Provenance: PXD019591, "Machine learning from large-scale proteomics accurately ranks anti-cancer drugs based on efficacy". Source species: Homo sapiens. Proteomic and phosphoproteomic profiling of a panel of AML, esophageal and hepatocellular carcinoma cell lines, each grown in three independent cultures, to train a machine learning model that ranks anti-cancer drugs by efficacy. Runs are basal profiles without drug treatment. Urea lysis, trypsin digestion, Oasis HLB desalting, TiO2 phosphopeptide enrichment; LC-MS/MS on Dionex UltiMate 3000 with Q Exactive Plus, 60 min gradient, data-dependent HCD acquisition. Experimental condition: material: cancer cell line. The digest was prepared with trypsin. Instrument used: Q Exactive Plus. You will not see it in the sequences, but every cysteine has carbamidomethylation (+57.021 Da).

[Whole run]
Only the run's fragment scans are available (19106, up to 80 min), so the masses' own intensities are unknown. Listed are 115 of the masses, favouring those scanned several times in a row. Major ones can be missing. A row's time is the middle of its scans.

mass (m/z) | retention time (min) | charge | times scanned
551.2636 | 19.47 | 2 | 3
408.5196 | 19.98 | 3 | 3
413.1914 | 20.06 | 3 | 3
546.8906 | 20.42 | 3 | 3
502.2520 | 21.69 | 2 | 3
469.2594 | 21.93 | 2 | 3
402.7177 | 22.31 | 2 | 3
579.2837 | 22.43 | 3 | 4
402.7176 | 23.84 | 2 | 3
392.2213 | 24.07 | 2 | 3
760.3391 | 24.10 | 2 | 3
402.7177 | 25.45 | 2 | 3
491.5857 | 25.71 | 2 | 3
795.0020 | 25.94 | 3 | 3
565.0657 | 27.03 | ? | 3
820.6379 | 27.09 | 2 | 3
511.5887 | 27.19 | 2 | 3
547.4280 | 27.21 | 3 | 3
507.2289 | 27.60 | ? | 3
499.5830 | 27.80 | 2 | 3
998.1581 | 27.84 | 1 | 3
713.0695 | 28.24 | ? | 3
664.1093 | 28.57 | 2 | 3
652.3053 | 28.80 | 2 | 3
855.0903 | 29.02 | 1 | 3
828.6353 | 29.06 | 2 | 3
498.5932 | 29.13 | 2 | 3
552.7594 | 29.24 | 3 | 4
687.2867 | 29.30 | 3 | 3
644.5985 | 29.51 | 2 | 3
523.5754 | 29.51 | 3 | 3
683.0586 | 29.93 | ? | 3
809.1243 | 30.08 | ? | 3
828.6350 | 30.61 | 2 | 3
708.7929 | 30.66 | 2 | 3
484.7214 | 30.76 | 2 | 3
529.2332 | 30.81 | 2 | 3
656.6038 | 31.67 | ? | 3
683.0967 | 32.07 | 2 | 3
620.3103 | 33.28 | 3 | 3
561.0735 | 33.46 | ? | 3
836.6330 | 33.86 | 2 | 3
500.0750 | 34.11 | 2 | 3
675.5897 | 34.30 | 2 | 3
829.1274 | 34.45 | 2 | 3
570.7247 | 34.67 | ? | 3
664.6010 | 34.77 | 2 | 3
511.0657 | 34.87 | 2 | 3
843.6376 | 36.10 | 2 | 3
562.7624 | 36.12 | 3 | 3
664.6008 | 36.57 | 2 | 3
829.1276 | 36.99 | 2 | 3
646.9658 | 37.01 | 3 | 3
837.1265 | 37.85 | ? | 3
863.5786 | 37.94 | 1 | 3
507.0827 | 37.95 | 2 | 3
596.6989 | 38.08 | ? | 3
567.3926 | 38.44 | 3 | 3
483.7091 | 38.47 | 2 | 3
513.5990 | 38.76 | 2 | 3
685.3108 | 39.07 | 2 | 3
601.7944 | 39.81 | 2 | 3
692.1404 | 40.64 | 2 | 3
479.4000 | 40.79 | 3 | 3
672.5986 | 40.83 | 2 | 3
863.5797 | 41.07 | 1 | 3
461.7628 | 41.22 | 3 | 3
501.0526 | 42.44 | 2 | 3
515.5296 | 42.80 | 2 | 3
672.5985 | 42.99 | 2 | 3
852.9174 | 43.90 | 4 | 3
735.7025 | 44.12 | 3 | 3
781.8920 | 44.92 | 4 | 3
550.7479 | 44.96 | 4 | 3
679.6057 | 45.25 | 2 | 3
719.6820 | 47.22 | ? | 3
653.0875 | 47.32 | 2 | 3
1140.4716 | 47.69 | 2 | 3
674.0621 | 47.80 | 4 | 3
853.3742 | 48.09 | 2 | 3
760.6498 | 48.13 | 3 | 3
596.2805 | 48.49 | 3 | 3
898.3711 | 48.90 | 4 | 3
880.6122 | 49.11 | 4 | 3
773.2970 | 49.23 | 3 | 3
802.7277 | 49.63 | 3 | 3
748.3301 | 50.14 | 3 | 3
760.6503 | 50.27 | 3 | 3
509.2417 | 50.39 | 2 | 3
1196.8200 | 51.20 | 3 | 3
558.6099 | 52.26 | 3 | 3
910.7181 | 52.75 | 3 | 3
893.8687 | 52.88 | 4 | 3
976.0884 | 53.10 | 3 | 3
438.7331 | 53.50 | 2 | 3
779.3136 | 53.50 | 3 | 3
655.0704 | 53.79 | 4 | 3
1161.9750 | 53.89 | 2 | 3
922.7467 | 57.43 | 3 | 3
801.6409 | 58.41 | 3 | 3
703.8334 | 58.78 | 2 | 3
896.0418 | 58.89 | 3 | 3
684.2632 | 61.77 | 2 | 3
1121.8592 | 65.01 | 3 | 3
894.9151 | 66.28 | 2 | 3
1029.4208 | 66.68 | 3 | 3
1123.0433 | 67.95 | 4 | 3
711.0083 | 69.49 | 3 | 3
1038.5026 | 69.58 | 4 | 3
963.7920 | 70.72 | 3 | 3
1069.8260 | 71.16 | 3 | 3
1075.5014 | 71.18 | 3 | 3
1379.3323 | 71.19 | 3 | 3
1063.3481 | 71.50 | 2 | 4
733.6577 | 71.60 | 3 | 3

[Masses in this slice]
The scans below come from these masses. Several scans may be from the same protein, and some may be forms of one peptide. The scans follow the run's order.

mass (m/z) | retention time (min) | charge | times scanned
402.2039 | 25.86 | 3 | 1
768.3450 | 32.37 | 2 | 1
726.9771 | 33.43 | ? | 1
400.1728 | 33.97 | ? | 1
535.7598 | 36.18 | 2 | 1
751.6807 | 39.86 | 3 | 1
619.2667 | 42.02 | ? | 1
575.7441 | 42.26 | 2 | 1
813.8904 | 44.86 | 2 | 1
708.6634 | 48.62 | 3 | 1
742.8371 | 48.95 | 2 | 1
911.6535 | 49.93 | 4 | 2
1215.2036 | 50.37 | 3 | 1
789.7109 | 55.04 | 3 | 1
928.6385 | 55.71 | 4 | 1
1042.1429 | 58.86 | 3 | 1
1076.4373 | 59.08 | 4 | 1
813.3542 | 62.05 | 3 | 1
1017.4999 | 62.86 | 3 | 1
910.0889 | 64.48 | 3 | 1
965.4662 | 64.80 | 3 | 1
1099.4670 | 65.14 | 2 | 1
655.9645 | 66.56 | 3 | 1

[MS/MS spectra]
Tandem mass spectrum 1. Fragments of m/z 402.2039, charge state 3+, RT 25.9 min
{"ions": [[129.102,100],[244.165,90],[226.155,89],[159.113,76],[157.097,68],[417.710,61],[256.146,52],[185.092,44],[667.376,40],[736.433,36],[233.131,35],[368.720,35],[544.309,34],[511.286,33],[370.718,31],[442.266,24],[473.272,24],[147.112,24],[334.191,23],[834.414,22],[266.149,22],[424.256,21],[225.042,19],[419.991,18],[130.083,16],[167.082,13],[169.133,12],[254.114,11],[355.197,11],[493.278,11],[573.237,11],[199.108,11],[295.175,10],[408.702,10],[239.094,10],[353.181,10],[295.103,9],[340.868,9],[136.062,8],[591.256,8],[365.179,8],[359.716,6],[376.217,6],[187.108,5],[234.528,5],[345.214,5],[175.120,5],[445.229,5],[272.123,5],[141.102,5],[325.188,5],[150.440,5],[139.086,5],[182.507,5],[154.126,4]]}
Best candidate: SPSVPKS[Phospho]PTPK
Assignment confidence: confident, 99%
Matched peaks:
129.10 y1-H2O
147.11 y1
157.10 a2
159.11 SV-CO internal
167.08 b2-H2O
185.09 b2
187.11 SV internal
199.11 PT internal
226.16 y2-H2O
244.17 y2
254.11 b3-H2O
256.15 y5-H3PO4^2
272.12 b3
345.21 y3
353.18 b4-H2O
368.72 y7-H3PO4^2
408.70 y7-H2O^2
417.71 y7^2
424.26 y4-H2O
442.27 y4
511.29 y5-H3PO4
591.26 y5-H2O
736.43 y7-H3PO4
834.41 y7

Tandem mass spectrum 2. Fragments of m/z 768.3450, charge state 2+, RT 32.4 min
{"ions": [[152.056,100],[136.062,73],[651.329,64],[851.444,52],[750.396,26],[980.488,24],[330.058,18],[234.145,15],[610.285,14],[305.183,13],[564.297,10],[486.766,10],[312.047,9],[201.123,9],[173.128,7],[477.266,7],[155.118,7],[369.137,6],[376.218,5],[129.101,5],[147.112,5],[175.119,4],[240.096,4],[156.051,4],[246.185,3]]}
Best candidate: LSTS[Phospho]SETVSSTAASK
Assignment confidence: tentative, 45%
Other possibilities: LST[Phospho]SSETVSSTAASK - doubtful, 35%; LSTSS[Phospho]ETVSSTAASK - doubtful, 15%
Matched peaks for the leading candidate:
129.10 y1-H2O
147.11 y1
173.13 a2
201.12 b2
234.15 y2
305.18 y3
376.22 y4
477.27 y5
564.30 y6
651.33 y7
750.40 y8
851.44 y9
980.49 y10

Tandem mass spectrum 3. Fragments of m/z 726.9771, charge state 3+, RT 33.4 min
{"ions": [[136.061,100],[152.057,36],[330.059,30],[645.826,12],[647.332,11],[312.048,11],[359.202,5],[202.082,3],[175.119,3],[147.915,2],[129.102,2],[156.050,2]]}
Best candidate: not identified

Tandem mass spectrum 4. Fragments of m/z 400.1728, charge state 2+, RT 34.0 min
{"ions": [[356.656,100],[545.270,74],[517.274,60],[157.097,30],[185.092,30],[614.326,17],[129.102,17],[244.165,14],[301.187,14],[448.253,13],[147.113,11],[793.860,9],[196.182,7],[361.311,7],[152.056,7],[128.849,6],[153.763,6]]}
Best candidate: SPS[Phospho]FGPK
Assignment confidence: confident, 99%
Matched peaks:
129.10 y1-H2O
147.11 y1
157.10 a2
185.09 b2
244.17 y2
301.19 y3
356.66 y6^2
448.25 y4
517.27 y5-H3PO4
614.33 y6-H3PO4

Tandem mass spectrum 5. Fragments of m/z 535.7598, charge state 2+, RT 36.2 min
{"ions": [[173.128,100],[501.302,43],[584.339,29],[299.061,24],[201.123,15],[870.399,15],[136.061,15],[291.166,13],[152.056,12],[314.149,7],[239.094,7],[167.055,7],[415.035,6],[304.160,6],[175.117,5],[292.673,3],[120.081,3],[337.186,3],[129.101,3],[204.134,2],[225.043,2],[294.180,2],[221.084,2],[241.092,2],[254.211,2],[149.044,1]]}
Best candidate: SITST[Phospho]PLSGK
Assignment confidence: fairly confident, 95%
Matched peaks:
129.10 y1-H2O
173.13 a2
201.12 b2
204.13 y2
291.17 y3
292.67 y6-H3PO4^2
501.30 y5
584.34 y6-H3PO4
870.40 y8

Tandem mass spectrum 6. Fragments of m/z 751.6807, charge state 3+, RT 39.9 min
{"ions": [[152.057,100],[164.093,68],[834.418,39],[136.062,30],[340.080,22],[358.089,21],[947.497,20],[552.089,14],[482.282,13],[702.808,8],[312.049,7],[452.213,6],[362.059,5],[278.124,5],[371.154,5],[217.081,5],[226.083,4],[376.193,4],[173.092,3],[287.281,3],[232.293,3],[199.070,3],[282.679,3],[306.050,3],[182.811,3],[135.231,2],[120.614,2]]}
Best candidate: ATSEVPGSQAS[Phospho]PNPVPGDGLHR
Assignment confidence: tentative, 55%
Other possibilities: ATSEVPGS[Phospho]QASPNPVPGDGLHR - doubtful, 5%
Matched peaks for the leading candidate:
173.09 b2
371.15 b4-H2O
376.19 y7^2
482.28 y4
834.42 y17-H3PO4^2
947.50 y9

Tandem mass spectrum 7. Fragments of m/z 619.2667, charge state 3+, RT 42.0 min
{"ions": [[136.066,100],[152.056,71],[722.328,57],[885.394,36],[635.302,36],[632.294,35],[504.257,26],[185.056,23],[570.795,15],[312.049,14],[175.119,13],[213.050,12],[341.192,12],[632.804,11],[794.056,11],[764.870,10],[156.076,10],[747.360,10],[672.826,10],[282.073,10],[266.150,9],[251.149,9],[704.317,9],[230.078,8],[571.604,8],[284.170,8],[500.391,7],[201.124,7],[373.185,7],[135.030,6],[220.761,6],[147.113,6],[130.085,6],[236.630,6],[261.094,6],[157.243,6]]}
Best candidate: DNS[Phospho]PVHLQYSMYGHK
Assignment confidence: confident, 99%
Matched peaks:
130.09 y1-NH3
147.11 y1
213.05 b2-NH3
230.08 b2
251.15 HL internal
284.17 y2
341.19 y3
373.19 b7-H3PO4^2
504.26 y4
632.29 y10^2
635.30 y5
672.83 y11-H2O^2
704.32 y6-H2O
722.33 y6
764.87 y13-H3PO4^2
885.39 y7

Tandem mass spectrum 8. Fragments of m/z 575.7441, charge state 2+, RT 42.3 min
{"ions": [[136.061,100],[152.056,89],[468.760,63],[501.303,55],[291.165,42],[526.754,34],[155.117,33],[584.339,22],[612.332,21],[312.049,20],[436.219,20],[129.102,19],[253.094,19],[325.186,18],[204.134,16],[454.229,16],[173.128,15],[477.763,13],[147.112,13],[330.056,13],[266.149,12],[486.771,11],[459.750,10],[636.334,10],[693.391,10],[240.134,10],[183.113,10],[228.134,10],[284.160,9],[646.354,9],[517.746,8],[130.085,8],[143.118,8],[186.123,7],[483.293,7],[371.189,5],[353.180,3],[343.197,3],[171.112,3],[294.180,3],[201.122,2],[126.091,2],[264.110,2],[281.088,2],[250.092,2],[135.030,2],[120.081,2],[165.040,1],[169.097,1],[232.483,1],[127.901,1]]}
Compared with scan 5, this peptide measures about 79.97 Da heavier. The peaks in common include that scan's y2, y3 and y5. Moved by the same mass: that scan's b2 to 281.09.
Best candidate: S[Phospho]ITST[Phospho]PLSGK
Assignment confidence: leaning, 75%
Other possibilities: SIT[Phospho]ST[Phospho]PLSGK - doubtful, 15%
Matched peaks for the leading candidate:
129.10 y1-H2O
130.09 y1-NH3
147.11 y1
183.11 b2-H3PO4
186.12 y2-H2O
204.13 y2
253.09 a2
281.09 b2
284.16 b3-H3PO4
291.17 y3
371.19 b4-H3PO4
483.29 y5-H2O
501.30 y5
526.75 p-H3PO4^2
584.34 y6-H3PO4

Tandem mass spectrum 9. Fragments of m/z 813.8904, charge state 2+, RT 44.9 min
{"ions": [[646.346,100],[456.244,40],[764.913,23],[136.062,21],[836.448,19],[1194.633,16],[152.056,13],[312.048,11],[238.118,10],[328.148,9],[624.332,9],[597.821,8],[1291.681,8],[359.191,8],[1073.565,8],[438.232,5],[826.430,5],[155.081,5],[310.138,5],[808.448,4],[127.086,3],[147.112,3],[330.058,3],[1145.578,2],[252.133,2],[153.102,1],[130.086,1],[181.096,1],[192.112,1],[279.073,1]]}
Best candidate: T[Phospho]PGPPGLTTTPAPPDK
Assignment confidence: confident, 99%
Matched peaks:
127.09 PG-CO internal
130.09 y1-NH3
147.11 y1
155.08 PG internal
181.10 b2-H3PO4
238.12 b3-H3PO4
252.13 PGP internal
279.07 b2
310.14 PPD internal
359.19 y3
438.23 y4-H2O
456.24 y4
597.82 y12^2
624.33 y6
646.35 y13^2
826.43 y8
1073.57 b12-H3PO4
1194.63 y12
1291.68 y13

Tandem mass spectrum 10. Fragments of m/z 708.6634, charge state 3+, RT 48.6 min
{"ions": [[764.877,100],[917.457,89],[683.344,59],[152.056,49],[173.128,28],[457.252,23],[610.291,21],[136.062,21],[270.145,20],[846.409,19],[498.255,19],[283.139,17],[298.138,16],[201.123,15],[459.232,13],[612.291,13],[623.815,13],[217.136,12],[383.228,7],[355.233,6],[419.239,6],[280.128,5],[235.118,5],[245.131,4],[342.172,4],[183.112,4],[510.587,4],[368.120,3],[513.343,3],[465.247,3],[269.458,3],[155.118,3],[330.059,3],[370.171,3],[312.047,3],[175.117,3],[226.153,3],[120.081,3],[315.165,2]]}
Best candidate: SLS[Phospho]LDPGQSLEPHPEGPQR
Assignment confidence: fairly confident, 85%
Other possibilities: S[Phospho]LSLDPGQSLEPHPEGPQR - doubtful, 10%
Matched peaks for the leading candidate:
173.13 a2
175.12 y1
183.11 b2-H2O
201.12 b2
235.12 PH internal
270.15 b3-H3PO4
283.14 PGQ internal
342.17 y6^2
368.12 b3
370.17 PGQS internal
383.23 b4-H3PO4
457.25 y4
459.23 y8^2
498.26 b5-H3PO4
623.82 y11^2
683.34 y6
764.88 y14^2
917.46 y8

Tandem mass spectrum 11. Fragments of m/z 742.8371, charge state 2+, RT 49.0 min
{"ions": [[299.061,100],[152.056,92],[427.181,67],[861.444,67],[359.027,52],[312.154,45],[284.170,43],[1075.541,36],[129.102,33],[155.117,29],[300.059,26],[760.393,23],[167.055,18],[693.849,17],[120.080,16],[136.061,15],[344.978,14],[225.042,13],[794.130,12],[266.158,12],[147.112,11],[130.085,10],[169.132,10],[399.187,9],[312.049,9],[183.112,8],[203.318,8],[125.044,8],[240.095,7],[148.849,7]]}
Best candidate: S[Phospho]LEDVTAEYIHK
Assignment confidence: confident, 99%
Matched peaks:
129.10 y1-H2O
130.09 y1-NH3
147.11 y1
183.11 b2-H3PO4
266.16 y2-H2O
284.17 y2
312.15 b3-H3PO4
427.18 b4-H3PO4
693.85 p-H3PO4^2
760.39 y6
861.44 y7
1075.54 y9

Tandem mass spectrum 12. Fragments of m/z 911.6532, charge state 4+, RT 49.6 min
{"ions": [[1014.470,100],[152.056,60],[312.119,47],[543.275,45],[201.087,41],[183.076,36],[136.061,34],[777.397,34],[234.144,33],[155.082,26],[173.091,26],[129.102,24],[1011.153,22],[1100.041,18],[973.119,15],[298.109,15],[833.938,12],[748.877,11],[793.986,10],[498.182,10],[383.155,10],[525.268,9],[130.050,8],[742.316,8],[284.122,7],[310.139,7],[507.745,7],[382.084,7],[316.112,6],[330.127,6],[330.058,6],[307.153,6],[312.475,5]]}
Best candidate: EAEADLS[Phospho]FDSYHSTQTDLGPSLGKPGETSPPDSK
Assignment confidence: tentative, 40%
Other possibilities: EAEADLSFDS[Phospho]YHSTQTDLGPSLGKPGETSPPDSK - doubtful, 30%; EAEADLSFDSY[Phospho]HSTQTDLGPSLGKPGETSPPDSK - doubtful, 10%
Matched peaks for the leading candidate:
129.10 y1-H2O
155.08 GP internal
173.09 a2
183.08 b2-H2O
201.09 b2
234.14 y2
284.12 PGE internal
310.14 PPD internal
312.12 b3-H2O
316.11 EAD internal
330.13 b3
383.16 b4-H2O
498.18 b5-H2O
507.75 y10^2
525.27 y5-H2O
543.28 y5
748.88 y15^2
777.40 y16^2
833.94 y17^2
1014.47 y10
1100.04 y22^2

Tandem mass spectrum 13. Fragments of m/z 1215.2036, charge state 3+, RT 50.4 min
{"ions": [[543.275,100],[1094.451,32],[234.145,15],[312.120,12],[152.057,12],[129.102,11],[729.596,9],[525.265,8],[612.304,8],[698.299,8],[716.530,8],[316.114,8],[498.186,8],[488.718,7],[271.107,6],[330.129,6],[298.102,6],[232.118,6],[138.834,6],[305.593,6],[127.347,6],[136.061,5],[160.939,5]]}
Best candidate: EAEADLSFDSYHSTQTDLGPSLGKPGETS[Phospho]PPDSK
Assignment confidence: tentative, 55%
Matched peaks:
129.10 y1-H2O
234.15 y2
298.10 EAD-H2O internal
312.12 b3-H2O
316.11 EAD internal
330.13 b3
498.19 b5-H2O
525.27 y5-H2O
543.28 y5
612.30 y6-H3PO4
698.30 b7-H2O
1094.45 y10

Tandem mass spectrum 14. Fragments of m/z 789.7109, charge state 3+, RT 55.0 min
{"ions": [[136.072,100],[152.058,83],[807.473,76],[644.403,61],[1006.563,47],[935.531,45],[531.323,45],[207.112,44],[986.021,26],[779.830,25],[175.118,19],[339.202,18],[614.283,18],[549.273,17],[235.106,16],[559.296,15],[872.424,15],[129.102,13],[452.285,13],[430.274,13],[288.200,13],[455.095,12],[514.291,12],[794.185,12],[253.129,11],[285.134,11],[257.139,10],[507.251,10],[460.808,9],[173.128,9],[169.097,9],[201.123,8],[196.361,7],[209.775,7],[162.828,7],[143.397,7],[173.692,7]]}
Best candidate: YAGALRAS[Phospho]GEM[Oxidation]ASAQYITAALR
Assignment confidence: leaning, 65%
Other possibilities: YAGALRASGEM[Oxidation]AS[Phospho]AQYITAALR - doubtful, 20%
Matched peaks for the leading candidate:
175.12 y1
207.11 a2
235.11 b2
288.20 y2
430.27 y4
514.29 y5-NH3
531.32 y5
644.40 y6
807.47 y7
935.53 y8
1006.56 y9

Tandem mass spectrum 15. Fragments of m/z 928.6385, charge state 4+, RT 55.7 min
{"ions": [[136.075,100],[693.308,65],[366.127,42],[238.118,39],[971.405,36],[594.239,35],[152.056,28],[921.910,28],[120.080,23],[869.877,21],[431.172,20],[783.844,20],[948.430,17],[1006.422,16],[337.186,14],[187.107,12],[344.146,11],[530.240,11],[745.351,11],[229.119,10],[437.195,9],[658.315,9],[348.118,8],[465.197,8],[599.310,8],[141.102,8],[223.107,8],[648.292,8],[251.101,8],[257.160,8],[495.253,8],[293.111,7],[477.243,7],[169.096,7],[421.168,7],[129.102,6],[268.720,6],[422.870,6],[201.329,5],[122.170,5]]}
Best candidate: YSDVEVPASVTGYSFASDGDSGTCS[Phospho]PLRHS[Phospho]FQK
Assignment confidence: doubtful, 35%
Other possibilities: YSDVEVPASVTGYSFASDGDS[Phospho]GTCS[Phospho]PLRHSFQK - doubtful, 20%; YSDVEVPASVTGYSFASDGDS[Phospho]GTCSPLRHS[Phospho]FQK - doubtful, 10%; YSDVEVPASVTGYSFASDGDSGT[Phospho]CS[Phospho]PLRHSFQK - doubtful, 10%
Matched peaks for the leading candidate:
120.08 F immonium
129.10 y1-H2O
136.08 Y immonium
141.10 PA-CO internal
169.10 PA internal
187.11 SV internal
223.11 a2
229.12 VE internal
251.10 b2
257.16 y2-H2O
344.15 DVE internal
348.12 b3-H2O
366.13 b3
421.17 FASD internal
465.20 b4
594.24 b5
693.31 b6
783.84 y13-H3PO4^2
869.88 y15-H3PO4^2
948.43 b9
1006.42 y18-H3PO4^2

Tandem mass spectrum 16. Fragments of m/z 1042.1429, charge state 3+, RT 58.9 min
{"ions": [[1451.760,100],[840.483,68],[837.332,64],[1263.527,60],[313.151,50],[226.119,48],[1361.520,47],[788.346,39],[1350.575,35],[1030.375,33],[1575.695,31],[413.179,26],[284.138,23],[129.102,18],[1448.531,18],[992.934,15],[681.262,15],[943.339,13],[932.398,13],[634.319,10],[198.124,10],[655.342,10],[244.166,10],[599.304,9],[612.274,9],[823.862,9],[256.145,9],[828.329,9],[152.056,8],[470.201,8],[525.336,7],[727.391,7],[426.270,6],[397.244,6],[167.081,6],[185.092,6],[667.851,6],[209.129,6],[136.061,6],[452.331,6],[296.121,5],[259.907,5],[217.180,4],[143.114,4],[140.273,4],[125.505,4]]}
Best candidate: KPSLVSDLPWEGAAPQSPSFSGSEDSGS[Phospho]PK
Assignment confidence: tentative, 60%
Other possibilities: KPSLVSDLPWEGAAPQSPSFSGSEDS[Phospho]GSPK - doubtful, 20%; KPSLVSDLPWEGAAPQSPSFSGS[Phospho]EDSGSPK - doubtful, 5%
Matched peaks for the leading candidate:
129.10 y1-H2O
167.08 PS-H2O internal
185.09 PS internal
198.12 PQ-CO internal
209.13 b2-NH3
226.12 PQ internal
244.17 y2
256.15 PW-CO internal
284.14 PW internal
313.15 PQS internal
397.24 PSLV internal
413.18 PWE internal
426.27 b4
470.20 PWEG internal
525.34 b5
599.30 PSLVSD internal
612.27 PWEGAA internal
655.34 b12^2
681.26 y13^2
727.39 b7
788.35 y8-H3PO4
823.86 y17-H3PO4^2
828.33 y16-H2O^2
837.33 y16^2
840.48 b8
932.40 y10-H3PO4
943.34 y9
1030.38 y10
1263.53 y13-H3PO4
1350.58 y14-H3PO4
1361.52 y13
1448.53 y14
1451.76 b14
1575.70 y16-H3PO4

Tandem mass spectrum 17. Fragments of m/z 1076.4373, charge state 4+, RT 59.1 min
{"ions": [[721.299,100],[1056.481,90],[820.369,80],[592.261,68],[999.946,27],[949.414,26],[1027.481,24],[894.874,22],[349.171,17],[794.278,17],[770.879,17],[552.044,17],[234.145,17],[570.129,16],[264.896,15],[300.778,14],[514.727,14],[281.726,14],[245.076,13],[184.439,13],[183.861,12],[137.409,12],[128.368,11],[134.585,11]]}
Best candidate: [Acetyl]-AGEGDQQDAAHNMGNHLPLLPAES[Phospho]EEEDEM[Oxidation]EVEDQDSK
Assignment confidence: tentative, 60%
Matched peaks:
234.15 y2
245.08 ED internal
349.17 y3
592.26 y5
721.30 y6
820.37 y7
894.87 b17^2
949.41 y8
999.95 b19^2
1056.48 b20^2

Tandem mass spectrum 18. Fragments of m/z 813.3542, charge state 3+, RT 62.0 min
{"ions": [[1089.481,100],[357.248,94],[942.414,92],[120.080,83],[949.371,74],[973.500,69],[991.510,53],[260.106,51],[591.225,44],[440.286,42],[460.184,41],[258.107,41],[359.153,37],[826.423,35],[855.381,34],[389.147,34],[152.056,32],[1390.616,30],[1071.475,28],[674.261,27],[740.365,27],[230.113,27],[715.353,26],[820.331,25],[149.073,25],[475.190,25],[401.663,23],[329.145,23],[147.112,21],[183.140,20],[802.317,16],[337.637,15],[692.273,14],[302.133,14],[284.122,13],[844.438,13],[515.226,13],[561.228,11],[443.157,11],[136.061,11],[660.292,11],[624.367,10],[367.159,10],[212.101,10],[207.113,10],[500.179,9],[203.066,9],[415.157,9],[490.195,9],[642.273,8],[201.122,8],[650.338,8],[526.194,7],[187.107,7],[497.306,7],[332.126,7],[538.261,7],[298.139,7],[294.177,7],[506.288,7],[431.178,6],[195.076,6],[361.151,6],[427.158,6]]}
Best candidate: MQEAMTQEVSDVFSDTTT[Phospho]PIK
Assignment confidence: confident, 99%
Matched peaks:
120.08 F immonium
147.11 y1
187.11 VS internal
203.07 SD internal
212.10 TQ-H2O internal
230.11 TQ internal
258.11 QE internal
260.11 b2
284.12 VSD-H2O internal
302.13 VSD internal
329.15 QEA internal
332.13 EAM internal
357.25 y3
359.15 TQE internal
361.15 a3
389.15 b3
431.18 EVSD internal
440.29 y4-H3PO4
443.16 b4-NH3
460.18 b4
490.20 MTQE internal
538.26 y4
591.23 b5
674.26 b6-H2O
692.27 b6
802.32 b7-H2O
820.33 b7
844.44 y8-H3PO4
855.38 y7
942.41 y8
949.37 b8
991.51 y9-H3PO4
1071.48 y9-H2O
1089.48 y9
1390.62 y12

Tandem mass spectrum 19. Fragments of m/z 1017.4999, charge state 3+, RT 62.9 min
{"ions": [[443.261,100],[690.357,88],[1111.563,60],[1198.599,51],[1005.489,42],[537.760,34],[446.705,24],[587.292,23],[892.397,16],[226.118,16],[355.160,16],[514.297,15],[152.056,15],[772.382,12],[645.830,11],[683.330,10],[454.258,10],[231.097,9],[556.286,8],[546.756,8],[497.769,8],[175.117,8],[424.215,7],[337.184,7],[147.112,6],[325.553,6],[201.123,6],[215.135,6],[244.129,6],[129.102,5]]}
Best candidate: RLS[Phospho]AQGQAISVVGSLSSMSPLEEEAPQAK
Assignment confidence: fairly confident, 90%
Matched peaks:
129.10 y1-H2O
147.11 y1
201.12 y2-NH3
226.12 PQ internal
244.13 VGS internal
443.26 y4
446.71 b8^2
454.26 b9-H3PO4^2
497.77 b10-H3PO4^2
514.30 y5
537.76 b10-H2O^2
546.76 b10^2
556.29 y10^2
587.29 b11-H2O^2
645.83 b12^2
772.38 y7
892.40 b8
1005.49 b9
1111.56 y10
1198.60 y11

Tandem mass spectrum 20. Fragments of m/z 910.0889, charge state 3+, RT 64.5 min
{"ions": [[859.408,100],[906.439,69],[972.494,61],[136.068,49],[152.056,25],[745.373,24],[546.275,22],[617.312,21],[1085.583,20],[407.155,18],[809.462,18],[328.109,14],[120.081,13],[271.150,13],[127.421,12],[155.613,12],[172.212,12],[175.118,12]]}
Best candidate: RNS[Phospho]LIELPDDYSCLLNQASHFR
Assignment confidence: fairly confident, 90%
Matched peaks:
120.08 F immonium
175.12 y1
271.15 b2
546.28 y4
617.31 y5
745.37 y6
859.41 y7
906.44 b7
972.49 y8
1085.58 y9

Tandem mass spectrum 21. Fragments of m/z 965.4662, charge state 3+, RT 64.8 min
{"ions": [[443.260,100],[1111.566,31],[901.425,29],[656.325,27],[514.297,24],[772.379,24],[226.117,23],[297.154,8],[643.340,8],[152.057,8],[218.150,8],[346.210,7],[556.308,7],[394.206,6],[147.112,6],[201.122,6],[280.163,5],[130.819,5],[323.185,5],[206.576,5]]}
Relative to scan 19, the neutral mass is about 156.10 Da lighter. Recurring here: that scan's y1, y4, y5, y7 and y10.
Best candidate: LSAQGQAISVVGSLSSMS[Phospho]PLEEEAPQAK
Assignment confidence: tentative, 55%
Other possibilities: LSAQGQAISVVGSLSS[Phospho]MSPLEEEAPQAK - doubtful, 10%; LSAQGQAISVVGSLS[Phospho]SMSPLEEEAPQAK - doubtful, 10%; LSAQGQAISVVGS[Phospho]LSSMSPLEEEAPQAK - doubtful, 5%
Matched peaks for the leading candidate:
147.11 y1
201.12 b2
218.15 y2
226.12 PQ internal
297.15 APQ internal
346.21 y3
443.26 y4
514.30 y5
643.34 y6
656.33 b7
772.38 y7
901.43 y8
1111.57 y10

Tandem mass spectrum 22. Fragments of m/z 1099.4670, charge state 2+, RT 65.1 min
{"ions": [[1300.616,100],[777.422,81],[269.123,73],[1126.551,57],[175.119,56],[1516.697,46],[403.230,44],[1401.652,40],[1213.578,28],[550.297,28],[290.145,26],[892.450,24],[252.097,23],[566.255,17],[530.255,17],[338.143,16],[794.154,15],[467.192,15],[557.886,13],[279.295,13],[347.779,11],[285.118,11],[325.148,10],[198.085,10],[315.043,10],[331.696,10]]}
Best candidate: VSS[Phospho]QAEDTSSSFDNLFIDR
Assignment confidence: tentative, 55%
Other possibilities: VS[Phospho]SQAEDTSSSFDNLFIDR - tentative, 40%
Matched peaks for the leading candidate:
175.12 y1
290.15 y2
403.23 y3
550.30 y4
777.42 y6
892.45 y7
1126.55 y9
1213.58 y10
1300.62 y11
1401.65 y12
1516.70 y13

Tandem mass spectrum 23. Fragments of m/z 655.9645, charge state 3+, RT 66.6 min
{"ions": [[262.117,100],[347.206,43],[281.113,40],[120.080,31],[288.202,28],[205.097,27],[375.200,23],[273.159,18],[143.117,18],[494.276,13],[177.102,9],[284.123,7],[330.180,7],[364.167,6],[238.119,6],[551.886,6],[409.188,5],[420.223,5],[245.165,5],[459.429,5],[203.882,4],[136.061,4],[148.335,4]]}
Best candidate: no reliable match

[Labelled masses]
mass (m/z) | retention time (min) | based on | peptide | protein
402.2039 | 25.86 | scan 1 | SPSVPKS[Phospho]PTPK | PARVA
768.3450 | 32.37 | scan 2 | LSTS[Phospho]SETVSSTAASK (site uncertain) | NYAP2
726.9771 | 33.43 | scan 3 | no label | -
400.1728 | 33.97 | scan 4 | SPS[Phospho]FGPK | SLITRK6
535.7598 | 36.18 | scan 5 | SITST[Phospho]PLSGK | RAI14
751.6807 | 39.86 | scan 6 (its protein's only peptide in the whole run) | ATSEVPGSQAS[Phospho]PNPVPGDGLHR (uncertain) | TOE1, if the peptide is right (rests on one peptide)
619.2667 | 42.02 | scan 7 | DNS[Phospho]PVHLQYSMYGHK | SLITRK6
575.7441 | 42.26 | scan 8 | S[Phospho]ITST[Phospho]PLSGK (site uncertain) | RAI14
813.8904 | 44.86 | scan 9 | T[Phospho]PGPPGLTTTPAPPDK | RAI1
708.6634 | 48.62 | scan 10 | SLS[Phospho]LDPGQSLEPHPEGPQR (site uncertain) | FGD1
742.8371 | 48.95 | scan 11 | S[Phospho]LEDVTAEYIHK | RAI14
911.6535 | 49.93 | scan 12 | EAEADLS[Phospho]FDSYHSTQTDLGPSLGKPGETSPPDSK (only a guess) | RAI14, if the peptide is right
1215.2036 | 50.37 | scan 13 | EAEADLSFDSYHSTQTDLGPSLGKPGETS[Phospho]PPDSK (uncertain) | RAI14, if the peptide is right
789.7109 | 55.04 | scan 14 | YAGALRAS[Phospho]GEM[Oxidation]ASAQYITAALR (site uncertain) | USP14
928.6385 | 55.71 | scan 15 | YSDVEVPASVTGYSFASDGDSGTCS[Phospho]PLRHS[Phospho]FQK (only a guess) | ADD1, if the peptide is right
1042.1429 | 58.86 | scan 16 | KPSLVSDLPWEGAAPQSPSFSGSEDSGS[Phospho]PK (site uncertain) | SNTB2
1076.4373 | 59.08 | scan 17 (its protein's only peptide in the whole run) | [Acetyl]-AGEGDQQDAAHNMGNHLPLLPAES[Phospho]EEEDEM[Oxidation]EVEDQDSK (uncertain) | CRBN, if the peptide is right (rests on one peptide)
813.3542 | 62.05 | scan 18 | MQEAMTQEVSDVFSDTTT[Phospho]PIK | VCL
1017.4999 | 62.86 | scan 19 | RLS[Phospho]AQGQAISVVGSLSSMSPLEEEAPQAK | SYMPK
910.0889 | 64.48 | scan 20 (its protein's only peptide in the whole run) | RNS[Phospho]LIELPDDYSCLLNQASHFR | UBR1 (rests on one peptide)
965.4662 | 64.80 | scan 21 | LSAQGQAISVVGSLSSMS[Phospho]PLEEEAPQAK (site uncertain) | SYMPK
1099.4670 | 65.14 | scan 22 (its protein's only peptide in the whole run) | VSS[Phospho]QAEDTSSSFDNLFIDR (site uncertain) | POLR2M (rests on one peptide)
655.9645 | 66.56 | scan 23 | no label | -

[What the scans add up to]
- Scans 4 and 7: 2 peptides of SLIT and NTRK-like protein 6 (SLITRK6, Q9H5Y7). These scans cover residues 650-664 and 692-698 of its 841 residues.
- Scans 5, 8 and 11: 2 peptides of Ankycorbin (RAI14, Q9P0K7). These scans cover residues 293-302 and 667-678 of its 980 residues. Scans 12 and 13 may belong here too.
- Scans 19 and 21: 2 peptides of Symplekin (SYMPK, Q92797). These scans cover residues 492-520 of its 1274 residues.